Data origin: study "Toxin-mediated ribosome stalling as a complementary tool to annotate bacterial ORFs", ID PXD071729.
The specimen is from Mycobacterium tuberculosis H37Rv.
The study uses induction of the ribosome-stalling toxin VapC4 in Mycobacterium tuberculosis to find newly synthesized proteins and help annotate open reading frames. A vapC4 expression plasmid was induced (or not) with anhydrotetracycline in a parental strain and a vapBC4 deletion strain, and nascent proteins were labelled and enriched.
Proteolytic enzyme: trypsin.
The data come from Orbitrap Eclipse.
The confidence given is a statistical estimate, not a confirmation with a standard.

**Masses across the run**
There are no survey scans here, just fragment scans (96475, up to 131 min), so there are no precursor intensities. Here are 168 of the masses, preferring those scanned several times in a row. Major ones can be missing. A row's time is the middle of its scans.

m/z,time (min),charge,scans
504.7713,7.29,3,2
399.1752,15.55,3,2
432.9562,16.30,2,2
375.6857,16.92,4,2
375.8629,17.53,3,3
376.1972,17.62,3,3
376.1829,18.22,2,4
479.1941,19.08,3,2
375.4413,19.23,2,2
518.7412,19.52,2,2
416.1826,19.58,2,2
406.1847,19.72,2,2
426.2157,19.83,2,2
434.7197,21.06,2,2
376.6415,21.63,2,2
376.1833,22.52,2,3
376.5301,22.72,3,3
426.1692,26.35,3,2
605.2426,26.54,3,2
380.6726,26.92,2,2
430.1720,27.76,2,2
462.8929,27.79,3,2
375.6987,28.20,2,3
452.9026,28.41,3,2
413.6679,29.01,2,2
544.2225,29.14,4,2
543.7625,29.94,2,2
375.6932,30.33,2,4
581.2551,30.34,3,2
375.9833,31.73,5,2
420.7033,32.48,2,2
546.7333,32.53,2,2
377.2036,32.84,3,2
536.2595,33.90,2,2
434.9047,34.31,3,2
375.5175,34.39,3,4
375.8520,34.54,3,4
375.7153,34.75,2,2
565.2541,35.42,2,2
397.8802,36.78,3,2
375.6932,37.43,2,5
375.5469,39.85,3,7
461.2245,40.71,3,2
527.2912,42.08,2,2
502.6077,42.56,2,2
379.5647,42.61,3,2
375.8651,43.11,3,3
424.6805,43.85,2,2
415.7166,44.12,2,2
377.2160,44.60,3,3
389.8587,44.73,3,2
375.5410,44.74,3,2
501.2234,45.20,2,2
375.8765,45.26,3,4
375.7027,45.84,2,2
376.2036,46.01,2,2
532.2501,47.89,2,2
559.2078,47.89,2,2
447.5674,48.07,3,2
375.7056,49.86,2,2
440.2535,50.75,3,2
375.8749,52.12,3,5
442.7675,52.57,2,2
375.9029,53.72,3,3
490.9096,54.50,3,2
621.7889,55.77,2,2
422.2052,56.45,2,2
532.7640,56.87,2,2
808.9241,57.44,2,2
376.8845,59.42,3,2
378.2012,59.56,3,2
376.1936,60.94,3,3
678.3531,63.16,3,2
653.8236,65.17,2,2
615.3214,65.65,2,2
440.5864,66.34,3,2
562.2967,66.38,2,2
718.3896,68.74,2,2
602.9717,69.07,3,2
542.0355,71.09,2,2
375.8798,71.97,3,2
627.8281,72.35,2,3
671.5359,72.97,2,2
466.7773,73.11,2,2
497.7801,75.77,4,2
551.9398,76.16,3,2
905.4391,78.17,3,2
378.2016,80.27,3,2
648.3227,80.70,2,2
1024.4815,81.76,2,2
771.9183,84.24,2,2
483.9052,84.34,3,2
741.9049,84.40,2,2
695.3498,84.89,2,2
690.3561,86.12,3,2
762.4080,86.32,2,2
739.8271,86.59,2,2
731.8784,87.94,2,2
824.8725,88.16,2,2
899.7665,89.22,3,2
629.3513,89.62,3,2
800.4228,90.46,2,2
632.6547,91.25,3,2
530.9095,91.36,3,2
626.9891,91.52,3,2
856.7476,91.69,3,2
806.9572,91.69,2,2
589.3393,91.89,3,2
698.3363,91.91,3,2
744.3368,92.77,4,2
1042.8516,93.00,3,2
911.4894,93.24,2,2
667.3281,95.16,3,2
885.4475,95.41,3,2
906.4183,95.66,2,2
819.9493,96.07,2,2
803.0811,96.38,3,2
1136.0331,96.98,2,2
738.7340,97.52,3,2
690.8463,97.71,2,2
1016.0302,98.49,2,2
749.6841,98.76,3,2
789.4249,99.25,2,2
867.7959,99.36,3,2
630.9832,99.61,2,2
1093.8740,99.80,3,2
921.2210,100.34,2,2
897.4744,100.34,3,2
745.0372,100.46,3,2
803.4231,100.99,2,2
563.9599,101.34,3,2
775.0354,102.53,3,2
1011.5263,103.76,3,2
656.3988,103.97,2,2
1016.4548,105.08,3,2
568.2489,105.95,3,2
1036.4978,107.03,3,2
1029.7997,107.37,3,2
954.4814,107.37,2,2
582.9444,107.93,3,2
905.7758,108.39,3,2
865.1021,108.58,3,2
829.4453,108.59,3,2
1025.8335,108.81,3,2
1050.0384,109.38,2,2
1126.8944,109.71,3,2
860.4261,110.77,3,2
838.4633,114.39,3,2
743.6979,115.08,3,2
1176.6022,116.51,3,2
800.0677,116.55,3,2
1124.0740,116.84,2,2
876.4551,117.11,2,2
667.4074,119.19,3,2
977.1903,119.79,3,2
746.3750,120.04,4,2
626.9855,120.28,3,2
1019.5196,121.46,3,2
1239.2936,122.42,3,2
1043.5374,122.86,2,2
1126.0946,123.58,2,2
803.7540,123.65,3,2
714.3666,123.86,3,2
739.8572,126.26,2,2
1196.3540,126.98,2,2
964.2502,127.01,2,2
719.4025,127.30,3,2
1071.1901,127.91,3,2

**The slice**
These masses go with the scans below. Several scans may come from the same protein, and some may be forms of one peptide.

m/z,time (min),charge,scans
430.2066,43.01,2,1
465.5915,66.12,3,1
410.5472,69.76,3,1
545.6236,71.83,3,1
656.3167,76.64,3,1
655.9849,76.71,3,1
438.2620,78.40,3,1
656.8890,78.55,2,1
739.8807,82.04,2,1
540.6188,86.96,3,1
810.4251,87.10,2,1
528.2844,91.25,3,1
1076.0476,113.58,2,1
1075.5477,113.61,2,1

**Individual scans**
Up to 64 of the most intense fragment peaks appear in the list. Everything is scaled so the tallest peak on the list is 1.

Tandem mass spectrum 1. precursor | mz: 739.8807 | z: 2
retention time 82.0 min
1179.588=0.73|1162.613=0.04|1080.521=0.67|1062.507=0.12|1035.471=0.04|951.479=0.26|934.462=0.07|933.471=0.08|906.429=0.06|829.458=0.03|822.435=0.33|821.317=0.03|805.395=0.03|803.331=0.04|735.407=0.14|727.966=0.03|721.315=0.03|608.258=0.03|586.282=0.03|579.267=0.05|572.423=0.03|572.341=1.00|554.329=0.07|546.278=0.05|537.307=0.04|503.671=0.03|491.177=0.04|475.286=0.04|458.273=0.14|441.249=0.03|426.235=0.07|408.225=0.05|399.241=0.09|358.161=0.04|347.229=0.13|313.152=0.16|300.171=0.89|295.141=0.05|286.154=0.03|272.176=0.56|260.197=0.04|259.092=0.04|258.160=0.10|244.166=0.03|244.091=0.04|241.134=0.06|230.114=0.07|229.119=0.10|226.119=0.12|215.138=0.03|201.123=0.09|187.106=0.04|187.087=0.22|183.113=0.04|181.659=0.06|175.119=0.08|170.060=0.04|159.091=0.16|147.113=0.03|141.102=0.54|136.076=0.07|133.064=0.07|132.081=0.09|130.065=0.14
Best match: LWVEESYPQSLK [0.99]
Protein: Probable N-acetyltransferase Rv2775 (Rv2775, O33317)
Peak assignments: Imm-Y = 136.076 | y1 = 147.113 | Imm-W = 159.091 | int(SL-H2O) = 183.113 | int(SL) = 201.123 | int(PQ) = 226.119 | int(VE) = 229.119 | int(WV-CO) = 258.160 | int(EE) = 259.092 | y2 = 260.197 | a2 = 272.176 | int(WV) = 286.154 | int(PQS-H2O) = 295.141 | b2 = 300.171 | int(PQS) = 313.152 | y3 = 347.229 | int(VEE) = 358.161 | b3 = 399.241 | int(PQSL) = 426.235 | y4 = 475.286 | y5-H2O = 554.329 | y5 = 572.341 | y6 = 735.407 | y7 = 822.435 | y8-H2O = 933.471 | y8 = 951.479 | y9-H2O = 1062.507 | y9 = 1080.521 | y10 = 1179.588

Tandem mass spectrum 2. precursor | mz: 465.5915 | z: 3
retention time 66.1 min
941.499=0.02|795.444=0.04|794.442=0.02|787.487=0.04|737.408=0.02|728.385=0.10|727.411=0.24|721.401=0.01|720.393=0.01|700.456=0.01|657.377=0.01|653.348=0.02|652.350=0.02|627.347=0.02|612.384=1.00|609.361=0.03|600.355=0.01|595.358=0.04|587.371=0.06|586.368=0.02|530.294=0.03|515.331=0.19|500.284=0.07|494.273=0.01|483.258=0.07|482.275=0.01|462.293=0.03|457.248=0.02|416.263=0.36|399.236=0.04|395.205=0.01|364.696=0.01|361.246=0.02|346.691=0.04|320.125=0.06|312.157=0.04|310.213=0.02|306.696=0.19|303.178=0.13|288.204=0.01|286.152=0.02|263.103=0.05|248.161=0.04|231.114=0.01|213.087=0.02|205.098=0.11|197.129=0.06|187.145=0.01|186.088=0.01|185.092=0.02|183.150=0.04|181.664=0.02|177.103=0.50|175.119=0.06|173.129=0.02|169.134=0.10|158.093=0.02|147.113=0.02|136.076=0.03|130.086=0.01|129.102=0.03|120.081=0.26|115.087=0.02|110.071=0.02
Best match: PLSGVNVPHVGYR [0.40] or another sequence or form [0.60]
Protein: Probable N-acetyltransferase Rv2775 (Rv2775, O33317), if the peptide is right
Peak assignments: Imm-H = 110.071 | Imm-Y = 136.076 | y1-NH3 = 158.093 | y1 = 175.119 | a2 = 183.150 | y6²⁺ = 364.696 | y3 = 395.205 | y4 = 494.273 | y6 = 728.385 | y8 = 941.499

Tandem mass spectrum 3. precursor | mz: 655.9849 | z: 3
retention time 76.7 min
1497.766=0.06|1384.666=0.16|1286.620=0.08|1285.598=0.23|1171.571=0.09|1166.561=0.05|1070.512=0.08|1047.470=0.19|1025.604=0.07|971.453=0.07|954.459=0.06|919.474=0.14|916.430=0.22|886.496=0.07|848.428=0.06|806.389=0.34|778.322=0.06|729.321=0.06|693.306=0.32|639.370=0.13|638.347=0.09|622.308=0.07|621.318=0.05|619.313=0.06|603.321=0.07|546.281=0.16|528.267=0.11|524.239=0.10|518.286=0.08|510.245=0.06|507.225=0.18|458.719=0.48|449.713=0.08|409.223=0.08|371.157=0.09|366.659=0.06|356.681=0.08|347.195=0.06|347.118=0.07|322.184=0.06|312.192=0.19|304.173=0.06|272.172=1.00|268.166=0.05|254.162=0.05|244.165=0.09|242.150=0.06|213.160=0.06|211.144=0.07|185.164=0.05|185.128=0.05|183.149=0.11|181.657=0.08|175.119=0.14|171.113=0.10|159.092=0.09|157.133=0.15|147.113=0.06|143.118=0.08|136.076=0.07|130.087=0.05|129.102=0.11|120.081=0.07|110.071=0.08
Best match: ALHSHPSADMILWC(+57.02)AEK [0.99]
Protein: Probable N-acetyltransferase Rv2775 (Rv2775, O33317)
Peak assignments: Imm-H = 110.071 | y1-H2O = 129.102 | y1-NH3 = 130.087 | y1 = 147.113 | a2 = 157.133 | Imm-W = 159.092 | b2 = 185.128 | int(WC(+57.02)) = 347.118 | y3 = 347.195 | b7-H2O²⁺ = 356.681 | int(PSAD) = 371.157 | b4 = 409.223 | b9-H2O²⁺ = 449.713 | b9²⁺ = 458.719 | y4 = 507.225 | a5 = 518.286 | b10²⁺ = 524.239 | b5-H2O = 528.267 | b5 = 546.281 | y5 = 693.306 | y6 = 806.389 | b9 = 916.430 | y7 = 919.474 | b10 = 1047.470

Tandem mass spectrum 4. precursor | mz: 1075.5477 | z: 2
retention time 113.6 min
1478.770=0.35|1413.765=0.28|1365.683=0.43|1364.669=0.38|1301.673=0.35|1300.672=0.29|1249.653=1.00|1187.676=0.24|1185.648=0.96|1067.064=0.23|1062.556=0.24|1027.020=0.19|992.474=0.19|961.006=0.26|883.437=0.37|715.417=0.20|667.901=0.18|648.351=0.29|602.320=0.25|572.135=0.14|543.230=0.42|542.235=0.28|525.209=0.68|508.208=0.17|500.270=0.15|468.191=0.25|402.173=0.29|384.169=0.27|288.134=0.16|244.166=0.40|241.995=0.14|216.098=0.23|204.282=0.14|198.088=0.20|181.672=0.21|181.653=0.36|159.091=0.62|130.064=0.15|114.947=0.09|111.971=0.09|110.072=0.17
Best match: QSWTGILDPYLLDM(+15.99)IGSPK [0.90]
Protein: Probable N-acetyltransferase Rv2775 (Rv2775, O33317)
Peak assignments: Imm-W = 159.091 | b2-H2O = 198.088 | b2 = 216.098 | y2 = 244.166 | b3-H2O = 384.169 | b3 = 402.173 | b5-H2O = 542.235 | b5-NH3 = 543.230 | int(PYLLD) = 602.320 | y6 = 648.351 | b8-H2O = 883.437 | y11-CH4SO = 1185.648 | y11 = 1249.653 | y12 = 1364.669 | y12 iso1 = 1365.683 | y13-CH4SO = 1413.765

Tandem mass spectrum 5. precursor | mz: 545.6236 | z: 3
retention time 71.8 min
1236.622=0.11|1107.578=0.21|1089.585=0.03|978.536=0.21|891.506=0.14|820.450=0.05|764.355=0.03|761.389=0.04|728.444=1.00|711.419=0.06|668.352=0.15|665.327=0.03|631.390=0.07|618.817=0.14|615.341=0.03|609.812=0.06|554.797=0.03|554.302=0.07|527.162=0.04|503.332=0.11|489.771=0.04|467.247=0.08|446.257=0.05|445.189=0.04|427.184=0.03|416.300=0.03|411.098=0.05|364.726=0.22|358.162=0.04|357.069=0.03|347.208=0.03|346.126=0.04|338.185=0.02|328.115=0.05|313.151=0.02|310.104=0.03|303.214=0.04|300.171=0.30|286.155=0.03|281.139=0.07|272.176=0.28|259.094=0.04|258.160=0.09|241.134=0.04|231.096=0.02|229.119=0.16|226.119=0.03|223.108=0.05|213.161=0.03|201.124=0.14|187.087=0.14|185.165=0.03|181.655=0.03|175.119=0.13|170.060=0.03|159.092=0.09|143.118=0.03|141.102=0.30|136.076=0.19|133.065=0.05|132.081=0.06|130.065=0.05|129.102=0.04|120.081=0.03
Compared with scan 1, this peptide measures about 156.10 Da heavier. Recurring here: scan 1's b2. Moved by the same mass: that scan's y1 to 303.214 (y2 here), y2 to 416.300 (y3 here), y3 to 503.332 (y4 here), y4 to 631.390 (y5 here), y5 to 728.444 (y6 here).
Best match: LWVEESYPQSLKR [0.99]
Protein: Probable N-acetyltransferase Rv2775 (Rv2775, O33317)
Peak assignments: Imm-Y = 136.076 | Imm-W = 159.092 | y1 = 175.119 | int(SL) = 201.124 | int(PQ) = 226.119 | int(VE) = 229.119 | int(EE-CO) = 231.096 | int(WV-CO) = 258.160 | int(EE) = 259.094 | a2 = 272.176 | int(WV) = 286.155 | b2 = 300.171 | y2 = 303.214 | int(PQS) = 313.151 | int(EES-H2O) = 328.115 | int(EES) = 346.126 | int(VEE) = 358.162 | y6²⁺ = 364.726 | y3 = 416.300 | y7²⁺ = 446.257 | y8²⁺ = 489.771 | y4 = 503.332 | y10-H2O²⁺ = 609.812 | y10²⁺ = 618.817 | y5 = 631.390 | y11²⁺ = 668.352 | y6-NH3 = 711.419 | y6 = 728.444 | y12²⁺ = 761.389 | y7 = 891.506 | y8 = 978.536 | y9 = 1107.578 | y10 = 1236.622

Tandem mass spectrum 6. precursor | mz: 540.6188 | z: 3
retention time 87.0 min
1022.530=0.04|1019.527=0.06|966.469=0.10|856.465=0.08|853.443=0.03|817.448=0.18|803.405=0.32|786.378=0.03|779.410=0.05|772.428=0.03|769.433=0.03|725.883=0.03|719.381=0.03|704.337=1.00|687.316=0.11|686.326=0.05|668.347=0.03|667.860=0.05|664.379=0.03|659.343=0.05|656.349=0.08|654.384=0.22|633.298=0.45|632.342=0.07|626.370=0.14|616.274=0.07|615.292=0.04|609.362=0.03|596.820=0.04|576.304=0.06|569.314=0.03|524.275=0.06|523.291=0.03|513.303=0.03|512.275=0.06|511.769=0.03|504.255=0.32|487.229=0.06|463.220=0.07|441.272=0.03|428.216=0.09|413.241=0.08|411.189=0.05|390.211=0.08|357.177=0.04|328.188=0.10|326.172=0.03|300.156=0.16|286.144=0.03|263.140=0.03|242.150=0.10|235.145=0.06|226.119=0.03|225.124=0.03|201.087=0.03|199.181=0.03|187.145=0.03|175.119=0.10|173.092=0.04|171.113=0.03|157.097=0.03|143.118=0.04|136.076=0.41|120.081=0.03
Best match: IQIDALYVAENSQR [0.98]
Protein: Probable N-acetyltransferase Rv2775 (Rv2775, O33317)
Peak assignments: Imm-Y = 136.076 | int(VA-CO) = 143.118 | int(VA) = 171.113 | int(AE-CO) = 173.092 | y1 = 175.119 | int(AE) = 201.087 | b2-NH3 = 225.124 | int(YV-CO) = 235.145 | b2 = 242.150 | int(YV) = 263.140 | int(IDA) = 300.156 | int(QID) = 357.177 | y3 = 390.211 | int(IDAL) = 413.241 | int(QIDA) = 428.216 | int(DALY) = 463.220 | y4-NH3 = 487.229 | y4 = 504.255 | b5-H2O = 523.291 | b5-NH3 = 524.275 | y5-H2O = 615.292 | y5-NH3 = 616.274 | y5 = 633.298 | b6 = 654.384 | y6-H2O = 686.326 | y6 = 704.337 | y7-NH3 = 786.378 | y7 = 803.405 | b7 = 817.448 | y8 = 966.469

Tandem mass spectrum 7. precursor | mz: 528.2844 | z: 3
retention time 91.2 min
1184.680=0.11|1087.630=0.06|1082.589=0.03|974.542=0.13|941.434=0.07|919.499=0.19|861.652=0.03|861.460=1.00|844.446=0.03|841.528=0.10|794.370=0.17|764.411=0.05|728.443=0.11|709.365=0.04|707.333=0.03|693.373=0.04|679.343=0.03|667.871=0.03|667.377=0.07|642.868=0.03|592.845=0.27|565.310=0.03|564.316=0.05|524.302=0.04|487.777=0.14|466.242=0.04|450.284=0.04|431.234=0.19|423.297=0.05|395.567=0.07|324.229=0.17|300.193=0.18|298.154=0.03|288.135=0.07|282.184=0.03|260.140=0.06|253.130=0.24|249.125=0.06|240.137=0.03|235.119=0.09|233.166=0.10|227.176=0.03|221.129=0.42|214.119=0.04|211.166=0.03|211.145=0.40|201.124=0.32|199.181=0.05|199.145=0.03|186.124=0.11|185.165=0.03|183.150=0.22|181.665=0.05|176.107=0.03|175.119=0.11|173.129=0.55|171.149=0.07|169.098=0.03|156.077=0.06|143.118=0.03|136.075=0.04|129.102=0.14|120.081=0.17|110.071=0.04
Best match: TFTWKPLSGVNVPH [0.95]
Protein: Probable N-acetyltransferase Rv2775 (Rv2775, O33317)
Peak assignments: Imm-H = 110.071 | Imm-F = 120.081 | y1 = 156.077 | a2 = 221.129 | y2-H2O = 235.119 | b2 = 249.125 | y2 = 253.130 | y4 = 466.242 | y10²⁺ = 524.302 | y5 = 565.310 | y12²⁺ = 667.871 | y7 = 709.365 | y9 = 919.499

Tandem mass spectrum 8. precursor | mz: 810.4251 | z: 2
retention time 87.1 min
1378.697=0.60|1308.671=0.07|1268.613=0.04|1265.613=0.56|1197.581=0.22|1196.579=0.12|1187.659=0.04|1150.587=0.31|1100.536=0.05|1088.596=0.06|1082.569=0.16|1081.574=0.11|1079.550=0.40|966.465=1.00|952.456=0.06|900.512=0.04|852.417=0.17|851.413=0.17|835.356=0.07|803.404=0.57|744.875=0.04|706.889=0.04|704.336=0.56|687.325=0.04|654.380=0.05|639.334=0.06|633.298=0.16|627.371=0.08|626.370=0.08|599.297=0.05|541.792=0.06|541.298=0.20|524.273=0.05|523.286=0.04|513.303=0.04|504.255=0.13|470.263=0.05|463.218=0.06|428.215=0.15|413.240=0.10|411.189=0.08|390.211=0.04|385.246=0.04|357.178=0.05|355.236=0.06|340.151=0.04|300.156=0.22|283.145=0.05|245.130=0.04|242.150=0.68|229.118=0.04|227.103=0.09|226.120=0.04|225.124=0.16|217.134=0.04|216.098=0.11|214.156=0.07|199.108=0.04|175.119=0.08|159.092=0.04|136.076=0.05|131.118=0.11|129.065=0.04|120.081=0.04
Same neutral mass as scan 6, at another charge and at about the same time. Recurring here: scan 6's b6, y1, y3, y4, y5, y6, y7 and y8.
Best match: IQIDALYVAENSQR [0.99]
Protein: Probable N-acetyltransferase Rv2775 (Rv2775, O33317)
Peak assignments: Imm-Y = 136.076 | y1 = 175.119 | a2 = 214.156 | b2-NH3 = 225.124 | int(ID) = 229.118 | b2 = 242.150 | int(IDA) = 300.156 | b3 = 355.236 | int(QID) = 357.178 | y3 = 390.211 | int(IDAL) = 413.240 | int(QIDA) = 428.215 | int(DALY) = 463.218 | b4 = 470.263 | y4 = 504.255 | a5 = 513.303 | b5-H2O = 523.286 | b5-NH3 = 524.273 | b5 = 541.298 | y5 = 633.298 | b6 = 654.380 | y6 = 704.336 | y13-H2O²⁺ = 744.875 | y7 = 803.404 | y8 = 966.465 | y9 = 1079.550 | y10 = 1150.587 | y11 = 1265.613 | y12 = 1378.697
Apparently also in the isolation window: TNANADAWSIDAPFTPDQQAHR (3+, m/z 809.38): b2 = 216.098 | y5 = 639.334 | y7 = 851.413 | y8 = 952.456 | y10 = 1196.579

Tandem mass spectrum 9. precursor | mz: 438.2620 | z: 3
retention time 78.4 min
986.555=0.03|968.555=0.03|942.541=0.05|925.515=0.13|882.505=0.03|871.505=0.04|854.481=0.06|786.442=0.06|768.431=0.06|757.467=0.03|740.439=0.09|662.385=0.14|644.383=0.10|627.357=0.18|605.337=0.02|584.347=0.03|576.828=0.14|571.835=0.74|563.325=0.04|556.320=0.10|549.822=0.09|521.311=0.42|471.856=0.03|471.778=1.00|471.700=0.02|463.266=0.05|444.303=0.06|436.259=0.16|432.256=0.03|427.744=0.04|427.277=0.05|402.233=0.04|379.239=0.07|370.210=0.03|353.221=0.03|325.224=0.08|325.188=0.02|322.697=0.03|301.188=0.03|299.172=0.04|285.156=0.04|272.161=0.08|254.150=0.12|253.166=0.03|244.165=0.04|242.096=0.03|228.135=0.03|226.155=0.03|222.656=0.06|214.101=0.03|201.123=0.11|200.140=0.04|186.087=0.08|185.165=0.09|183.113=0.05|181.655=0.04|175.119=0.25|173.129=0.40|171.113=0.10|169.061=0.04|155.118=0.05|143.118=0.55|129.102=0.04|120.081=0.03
Best match: GLTVANLAELRR [0.99]
Protein: Large ribosomal subunit protein uL10 (rplJ, P9WHE7)
Peak assignments: a2 = 143.118 | b2 = 171.113 | int(TV-CO) = 173.129 | y1 = 175.119 | int(TV-H2O) = 183.113 | int(AN) = 186.087 | int(NL-CO) = 200.140 | int(TV) = 201.123 | y3²⁺ = 222.656 | int(NL) = 228.135 | a3 = 244.165 | b3-H2O = 254.150 | b3 = 272.161 | int(VAN) = 285.156 | int(ANL) = 299.172 | y5²⁺ = 322.697 | b4-H2O = 353.221 | int(ANLA) = 370.210 | y6²⁺ = 379.239 | y3-NH3 = 427.277 | y7-NH3²⁺ = 427.744 | p-H2O³⁺ = 432.256 | y7²⁺ = 436.259 | y3 = 444.303 | y8-NH3²⁺ = 463.266 | y8²⁺ = 471.778 | y9²⁺ = 521.311 | b6 = 556.320 | y10-NH3²⁺ = 563.325 | y10²⁺ = 571.835 | y5-NH3 = 627.357 | y5 = 644.383 | b8 = 740.439 | y6 = 757.467 | y7-NH3 = 854.481 | y7 = 871.505 | y8-NH3 = 925.515 | y8 = 942.541

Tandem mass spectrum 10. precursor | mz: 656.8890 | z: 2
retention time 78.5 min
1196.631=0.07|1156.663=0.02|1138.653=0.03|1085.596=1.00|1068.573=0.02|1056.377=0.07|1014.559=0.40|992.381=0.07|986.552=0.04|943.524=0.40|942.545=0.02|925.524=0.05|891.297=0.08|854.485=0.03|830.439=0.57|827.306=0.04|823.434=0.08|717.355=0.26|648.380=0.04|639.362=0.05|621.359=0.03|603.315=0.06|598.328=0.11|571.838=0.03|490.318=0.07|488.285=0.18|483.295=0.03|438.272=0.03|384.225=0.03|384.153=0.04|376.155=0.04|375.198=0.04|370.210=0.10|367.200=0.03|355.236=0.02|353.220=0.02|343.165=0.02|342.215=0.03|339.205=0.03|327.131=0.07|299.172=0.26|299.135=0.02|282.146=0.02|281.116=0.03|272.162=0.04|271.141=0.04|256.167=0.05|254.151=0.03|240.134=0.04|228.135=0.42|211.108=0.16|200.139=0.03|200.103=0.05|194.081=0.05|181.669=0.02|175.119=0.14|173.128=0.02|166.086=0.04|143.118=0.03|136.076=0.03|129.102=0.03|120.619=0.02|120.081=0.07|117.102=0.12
The same neutral mass as scan 9, at another charge and at about the same time. Shared peaks include scan 9's b3, y1, y8 and y10²⁺.
Best match: GLTVANLAELRR [0.90]
Protein: Large ribosomal subunit protein uL10 (rplJ, P9WHE7)
Peak assignments: a2 = 143.118 | y1 = 175.119 | b3-H2O = 254.151 | b3 = 272.162 | b4-H2O = 353.220 | y10²⁺ = 571.838 | p-NH3²⁺ = 648.380 | y7-NH3 = 854.485 | y8-NH3 = 925.524 | y8 = 942.545 | b11 = 1138.653
Apparently also in the isolation window: VQAAIINDLAER (2+, m/z 656.87): b2 = 228.135 | b3 = 299.172 | b4 = 370.210 | y3 = 375.198 | b5 = 483.295 | y4 = 488.285 | y5 = 603.315 | y6 = 717.355 | y7 = 830.439 | y8 = 943.524 | y9 = 1014.559 | y10 = 1085.596

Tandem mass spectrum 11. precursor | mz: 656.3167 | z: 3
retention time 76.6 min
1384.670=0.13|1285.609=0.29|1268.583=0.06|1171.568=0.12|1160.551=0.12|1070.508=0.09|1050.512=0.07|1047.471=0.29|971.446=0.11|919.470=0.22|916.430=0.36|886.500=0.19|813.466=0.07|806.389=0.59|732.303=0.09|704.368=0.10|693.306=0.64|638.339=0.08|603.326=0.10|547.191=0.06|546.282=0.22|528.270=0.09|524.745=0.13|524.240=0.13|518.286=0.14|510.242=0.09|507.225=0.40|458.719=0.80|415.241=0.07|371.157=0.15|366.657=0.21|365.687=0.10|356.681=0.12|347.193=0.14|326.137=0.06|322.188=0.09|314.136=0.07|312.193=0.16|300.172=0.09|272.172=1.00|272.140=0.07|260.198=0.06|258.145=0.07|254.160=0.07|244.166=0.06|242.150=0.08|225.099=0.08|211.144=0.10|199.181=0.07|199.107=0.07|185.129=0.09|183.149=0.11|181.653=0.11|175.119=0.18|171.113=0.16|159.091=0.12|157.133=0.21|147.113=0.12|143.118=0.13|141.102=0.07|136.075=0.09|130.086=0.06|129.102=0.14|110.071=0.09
Best match: ALHSHPSADMILWC(+57.02)AEK via the M+1 peak [0.99]
Protein: Probable N-acetyltransferase Rv2775 (Rv2775, O33317)
Peak assignments: Imm-H = 110.071 | y1-H2O = 129.102 | y1-NH3 = 130.086 | y1 = 147.113 | a2 = 157.133 | Imm-W = 159.091 | b2 = 185.129 | int(HS) = 225.099 | y2-H2O = 258.145 | int(LW) = 300.172 | b3 = 322.188 | y3 = 347.193 | b7-H2O²⁺ = 356.681 | b7²⁺ = 365.687 | int(PSAD) = 371.157 | b9²⁺ = 458.719 | y4 = 507.225 | a5 = 518.286 | b10²⁺ = 524.240 | b10²⁺ iso1 = 524.745 | b5-H2O = 528.270 | b5 = 546.282 | y5 = 693.306 | y6 = 806.389 | b9 = 916.430 | y7 = 919.470 | b10 = 1047.471 | y8 = 1050.512 | b11 = 1160.551

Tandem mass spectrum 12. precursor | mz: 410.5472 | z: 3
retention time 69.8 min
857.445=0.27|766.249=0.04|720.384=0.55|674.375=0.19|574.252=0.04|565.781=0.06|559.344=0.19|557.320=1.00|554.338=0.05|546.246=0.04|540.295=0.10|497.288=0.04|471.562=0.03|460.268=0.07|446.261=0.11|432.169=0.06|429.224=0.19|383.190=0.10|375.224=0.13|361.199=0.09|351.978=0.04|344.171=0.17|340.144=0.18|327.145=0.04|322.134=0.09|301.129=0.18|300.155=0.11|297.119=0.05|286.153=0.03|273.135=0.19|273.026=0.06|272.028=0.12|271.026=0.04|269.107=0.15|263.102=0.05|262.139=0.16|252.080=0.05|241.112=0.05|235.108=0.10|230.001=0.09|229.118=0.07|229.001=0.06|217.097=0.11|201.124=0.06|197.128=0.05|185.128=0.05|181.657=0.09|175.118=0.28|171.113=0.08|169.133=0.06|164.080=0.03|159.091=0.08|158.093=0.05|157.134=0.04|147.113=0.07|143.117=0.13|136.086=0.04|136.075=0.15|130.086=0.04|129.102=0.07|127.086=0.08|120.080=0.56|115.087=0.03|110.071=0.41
Best match: VAAMHYPVWR [0.99]
Protein: Probable N-acetyltransferase Rv2775 (Rv2775, O33317)
Peak assignments: Imm-H = 110.071 | Imm-Y = 136.075 | a2 = 143.117 | y1-NH3 = 158.093 | Imm-W = 159.091 | int(PV-CO) = 169.133 | b2 = 171.113 | y1 = 175.118 | int(PV) = 197.128 | int(MH-CO) = 241.112 | int(MH) = 269.107 | int(HY-CO) = 273.135 | int(VW) = 286.153 | int(HY) = 301.129 | int(AMH) = 340.144 | y2-NH3 = 344.171 | y2 = 361.199 | y6²⁺ = 429.224 | int(MHY) = 432.169 | y3 = 460.268 | y4-NH3 = 540.295 | y4 = 557.320 | y9²⁺ = 565.781 | y5 = 720.384 | y6 = 857.445
Apparently also in the isolation window: FDLALDK (2+, m/z 411.22): y1 = 147.113 | y2 = 262.139 | b2 = 263.102 | y3 = 375.224 | y4 = 446.261 | y5 = 559.344 | y6 = 674.375

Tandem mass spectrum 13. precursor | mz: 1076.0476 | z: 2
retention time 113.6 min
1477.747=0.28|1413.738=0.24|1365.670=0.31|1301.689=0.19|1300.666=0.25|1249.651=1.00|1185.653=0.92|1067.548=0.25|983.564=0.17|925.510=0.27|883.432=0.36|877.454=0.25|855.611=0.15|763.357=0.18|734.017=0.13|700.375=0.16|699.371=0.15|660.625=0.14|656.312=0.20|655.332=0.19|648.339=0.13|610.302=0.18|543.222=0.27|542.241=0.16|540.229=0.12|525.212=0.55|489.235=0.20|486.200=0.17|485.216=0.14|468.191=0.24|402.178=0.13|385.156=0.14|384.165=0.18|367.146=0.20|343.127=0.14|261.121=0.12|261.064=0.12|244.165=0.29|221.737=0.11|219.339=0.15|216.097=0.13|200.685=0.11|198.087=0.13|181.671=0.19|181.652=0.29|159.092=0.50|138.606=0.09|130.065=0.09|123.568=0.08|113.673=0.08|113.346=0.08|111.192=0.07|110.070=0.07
Best match: QSWTGILDPYLLDM(+15.99)IGSPK via the M+1 peak [0.90]
Protein: Probable N-acetyltransferase Rv2775 (Rv2775, O33317)
Peak assignments: Imm-W = 159.092 | b2-H2O = 198.087 | b2 = 216.097 | y2 = 244.165 | int(PY) = 261.121 | b3-H2O = 384.165 | b3-NH3 = 385.156 | b3 = 402.178 | b4-H2O = 485.216 | b4-NH3 = 486.200 | int(LDPY) = 489.235 | b5-H2O = 542.241 | b5-NH3 = 543.222 | y6 = 648.339 | b6-NH3 = 656.312 | y7-CH4SO = 699.371 | y7-CH4SO iso1 = 700.375 | y7 = 763.357 | b8-H2O = 883.432 | y11-CH4SO = 1185.653 | y11 = 1249.651 | y13 = 1477.747

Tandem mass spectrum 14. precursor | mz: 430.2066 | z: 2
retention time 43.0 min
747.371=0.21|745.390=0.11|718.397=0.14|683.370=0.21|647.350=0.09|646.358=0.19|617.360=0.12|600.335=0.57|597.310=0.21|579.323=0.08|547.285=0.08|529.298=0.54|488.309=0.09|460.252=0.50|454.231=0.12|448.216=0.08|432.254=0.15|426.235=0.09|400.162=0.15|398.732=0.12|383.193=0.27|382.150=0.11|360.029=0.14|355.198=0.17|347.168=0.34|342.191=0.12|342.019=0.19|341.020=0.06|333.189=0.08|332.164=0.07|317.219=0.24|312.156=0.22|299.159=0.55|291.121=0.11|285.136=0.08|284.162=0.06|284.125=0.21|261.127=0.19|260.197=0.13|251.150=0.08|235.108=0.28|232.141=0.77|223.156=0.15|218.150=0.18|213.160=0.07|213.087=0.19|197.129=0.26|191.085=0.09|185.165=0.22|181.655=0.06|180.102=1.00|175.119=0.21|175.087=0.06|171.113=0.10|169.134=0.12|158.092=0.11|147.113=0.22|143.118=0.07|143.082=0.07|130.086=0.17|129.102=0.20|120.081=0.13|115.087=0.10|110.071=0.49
Best match: DFHIDGR [0.99]
Protein: Probable N-acetyltransferase Rv2775 (Rv2775, O33317)
Peak assignments: Imm-H = 110.071 | Imm-F = 120.081 | y1-NH3 = 158.092 | y1 = 175.119 | y2 = 232.141 | a2 = 235.108 | y5²⁺ = 299.159 | y3 = 347.168 | b3-H2O = 382.150 | b3 = 400.162 | y4 = 460.252 | y5 = 597.310
Apparently also in the isolation window: LM(+15.99)APDVAK (2+, m/z 430.73): y1 = 147.113 | y2 = 218.150 | b2 = 261.127 | y3 = 317.219 | b3 = 332.164 | y5 = 529.298 | y6 = 600.335 | y7 = 747.371

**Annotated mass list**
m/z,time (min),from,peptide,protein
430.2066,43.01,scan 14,DFHIDGR,Rv2775
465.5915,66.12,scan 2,PLSGVNVPHVGYR (only a guess),"Rv2775, if the peptide is right"
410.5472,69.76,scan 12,VAAMHYPVWR,Rv2775
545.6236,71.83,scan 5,LWVEESYPQSLKR,Rv2775
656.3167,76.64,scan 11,ALHSHPSADMILWC(+57.02)AEK via the M+1 peak,Rv2775
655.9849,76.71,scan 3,ALHSHPSADMILWC(+57.02)AEK,Rv2775
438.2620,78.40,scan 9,GLTVANLAELRR,rplJ
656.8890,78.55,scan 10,GLTVANLAELRR,rplJ
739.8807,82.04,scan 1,LWVEESYPQSLK,Rv2775
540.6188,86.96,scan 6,IQIDALYVAENSQR,Rv2775
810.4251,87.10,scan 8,IQIDALYVAENSQR,Rv2775
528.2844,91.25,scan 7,TFTWKPLSGVNVPH,Rv2775
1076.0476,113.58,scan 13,QSWTGILDPYLLDM(+15.99)IGSPK via the M+1 peak,Rv2775
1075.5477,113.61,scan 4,QSWTGILDPYLLDM(+15.99)IGSPK,Rv2775

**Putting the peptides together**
- Scans 1, 3, 4, 5, 6, 7, 8, 11, 12, 13 and 14: 8 peptides of Probable N-acetyltransferase Rv2775 (Rv2775, O33317). These scans cover residues 19-60, 90-103, 114-130 and 142-162 of its 174 residues. Scan 2 may belong here too.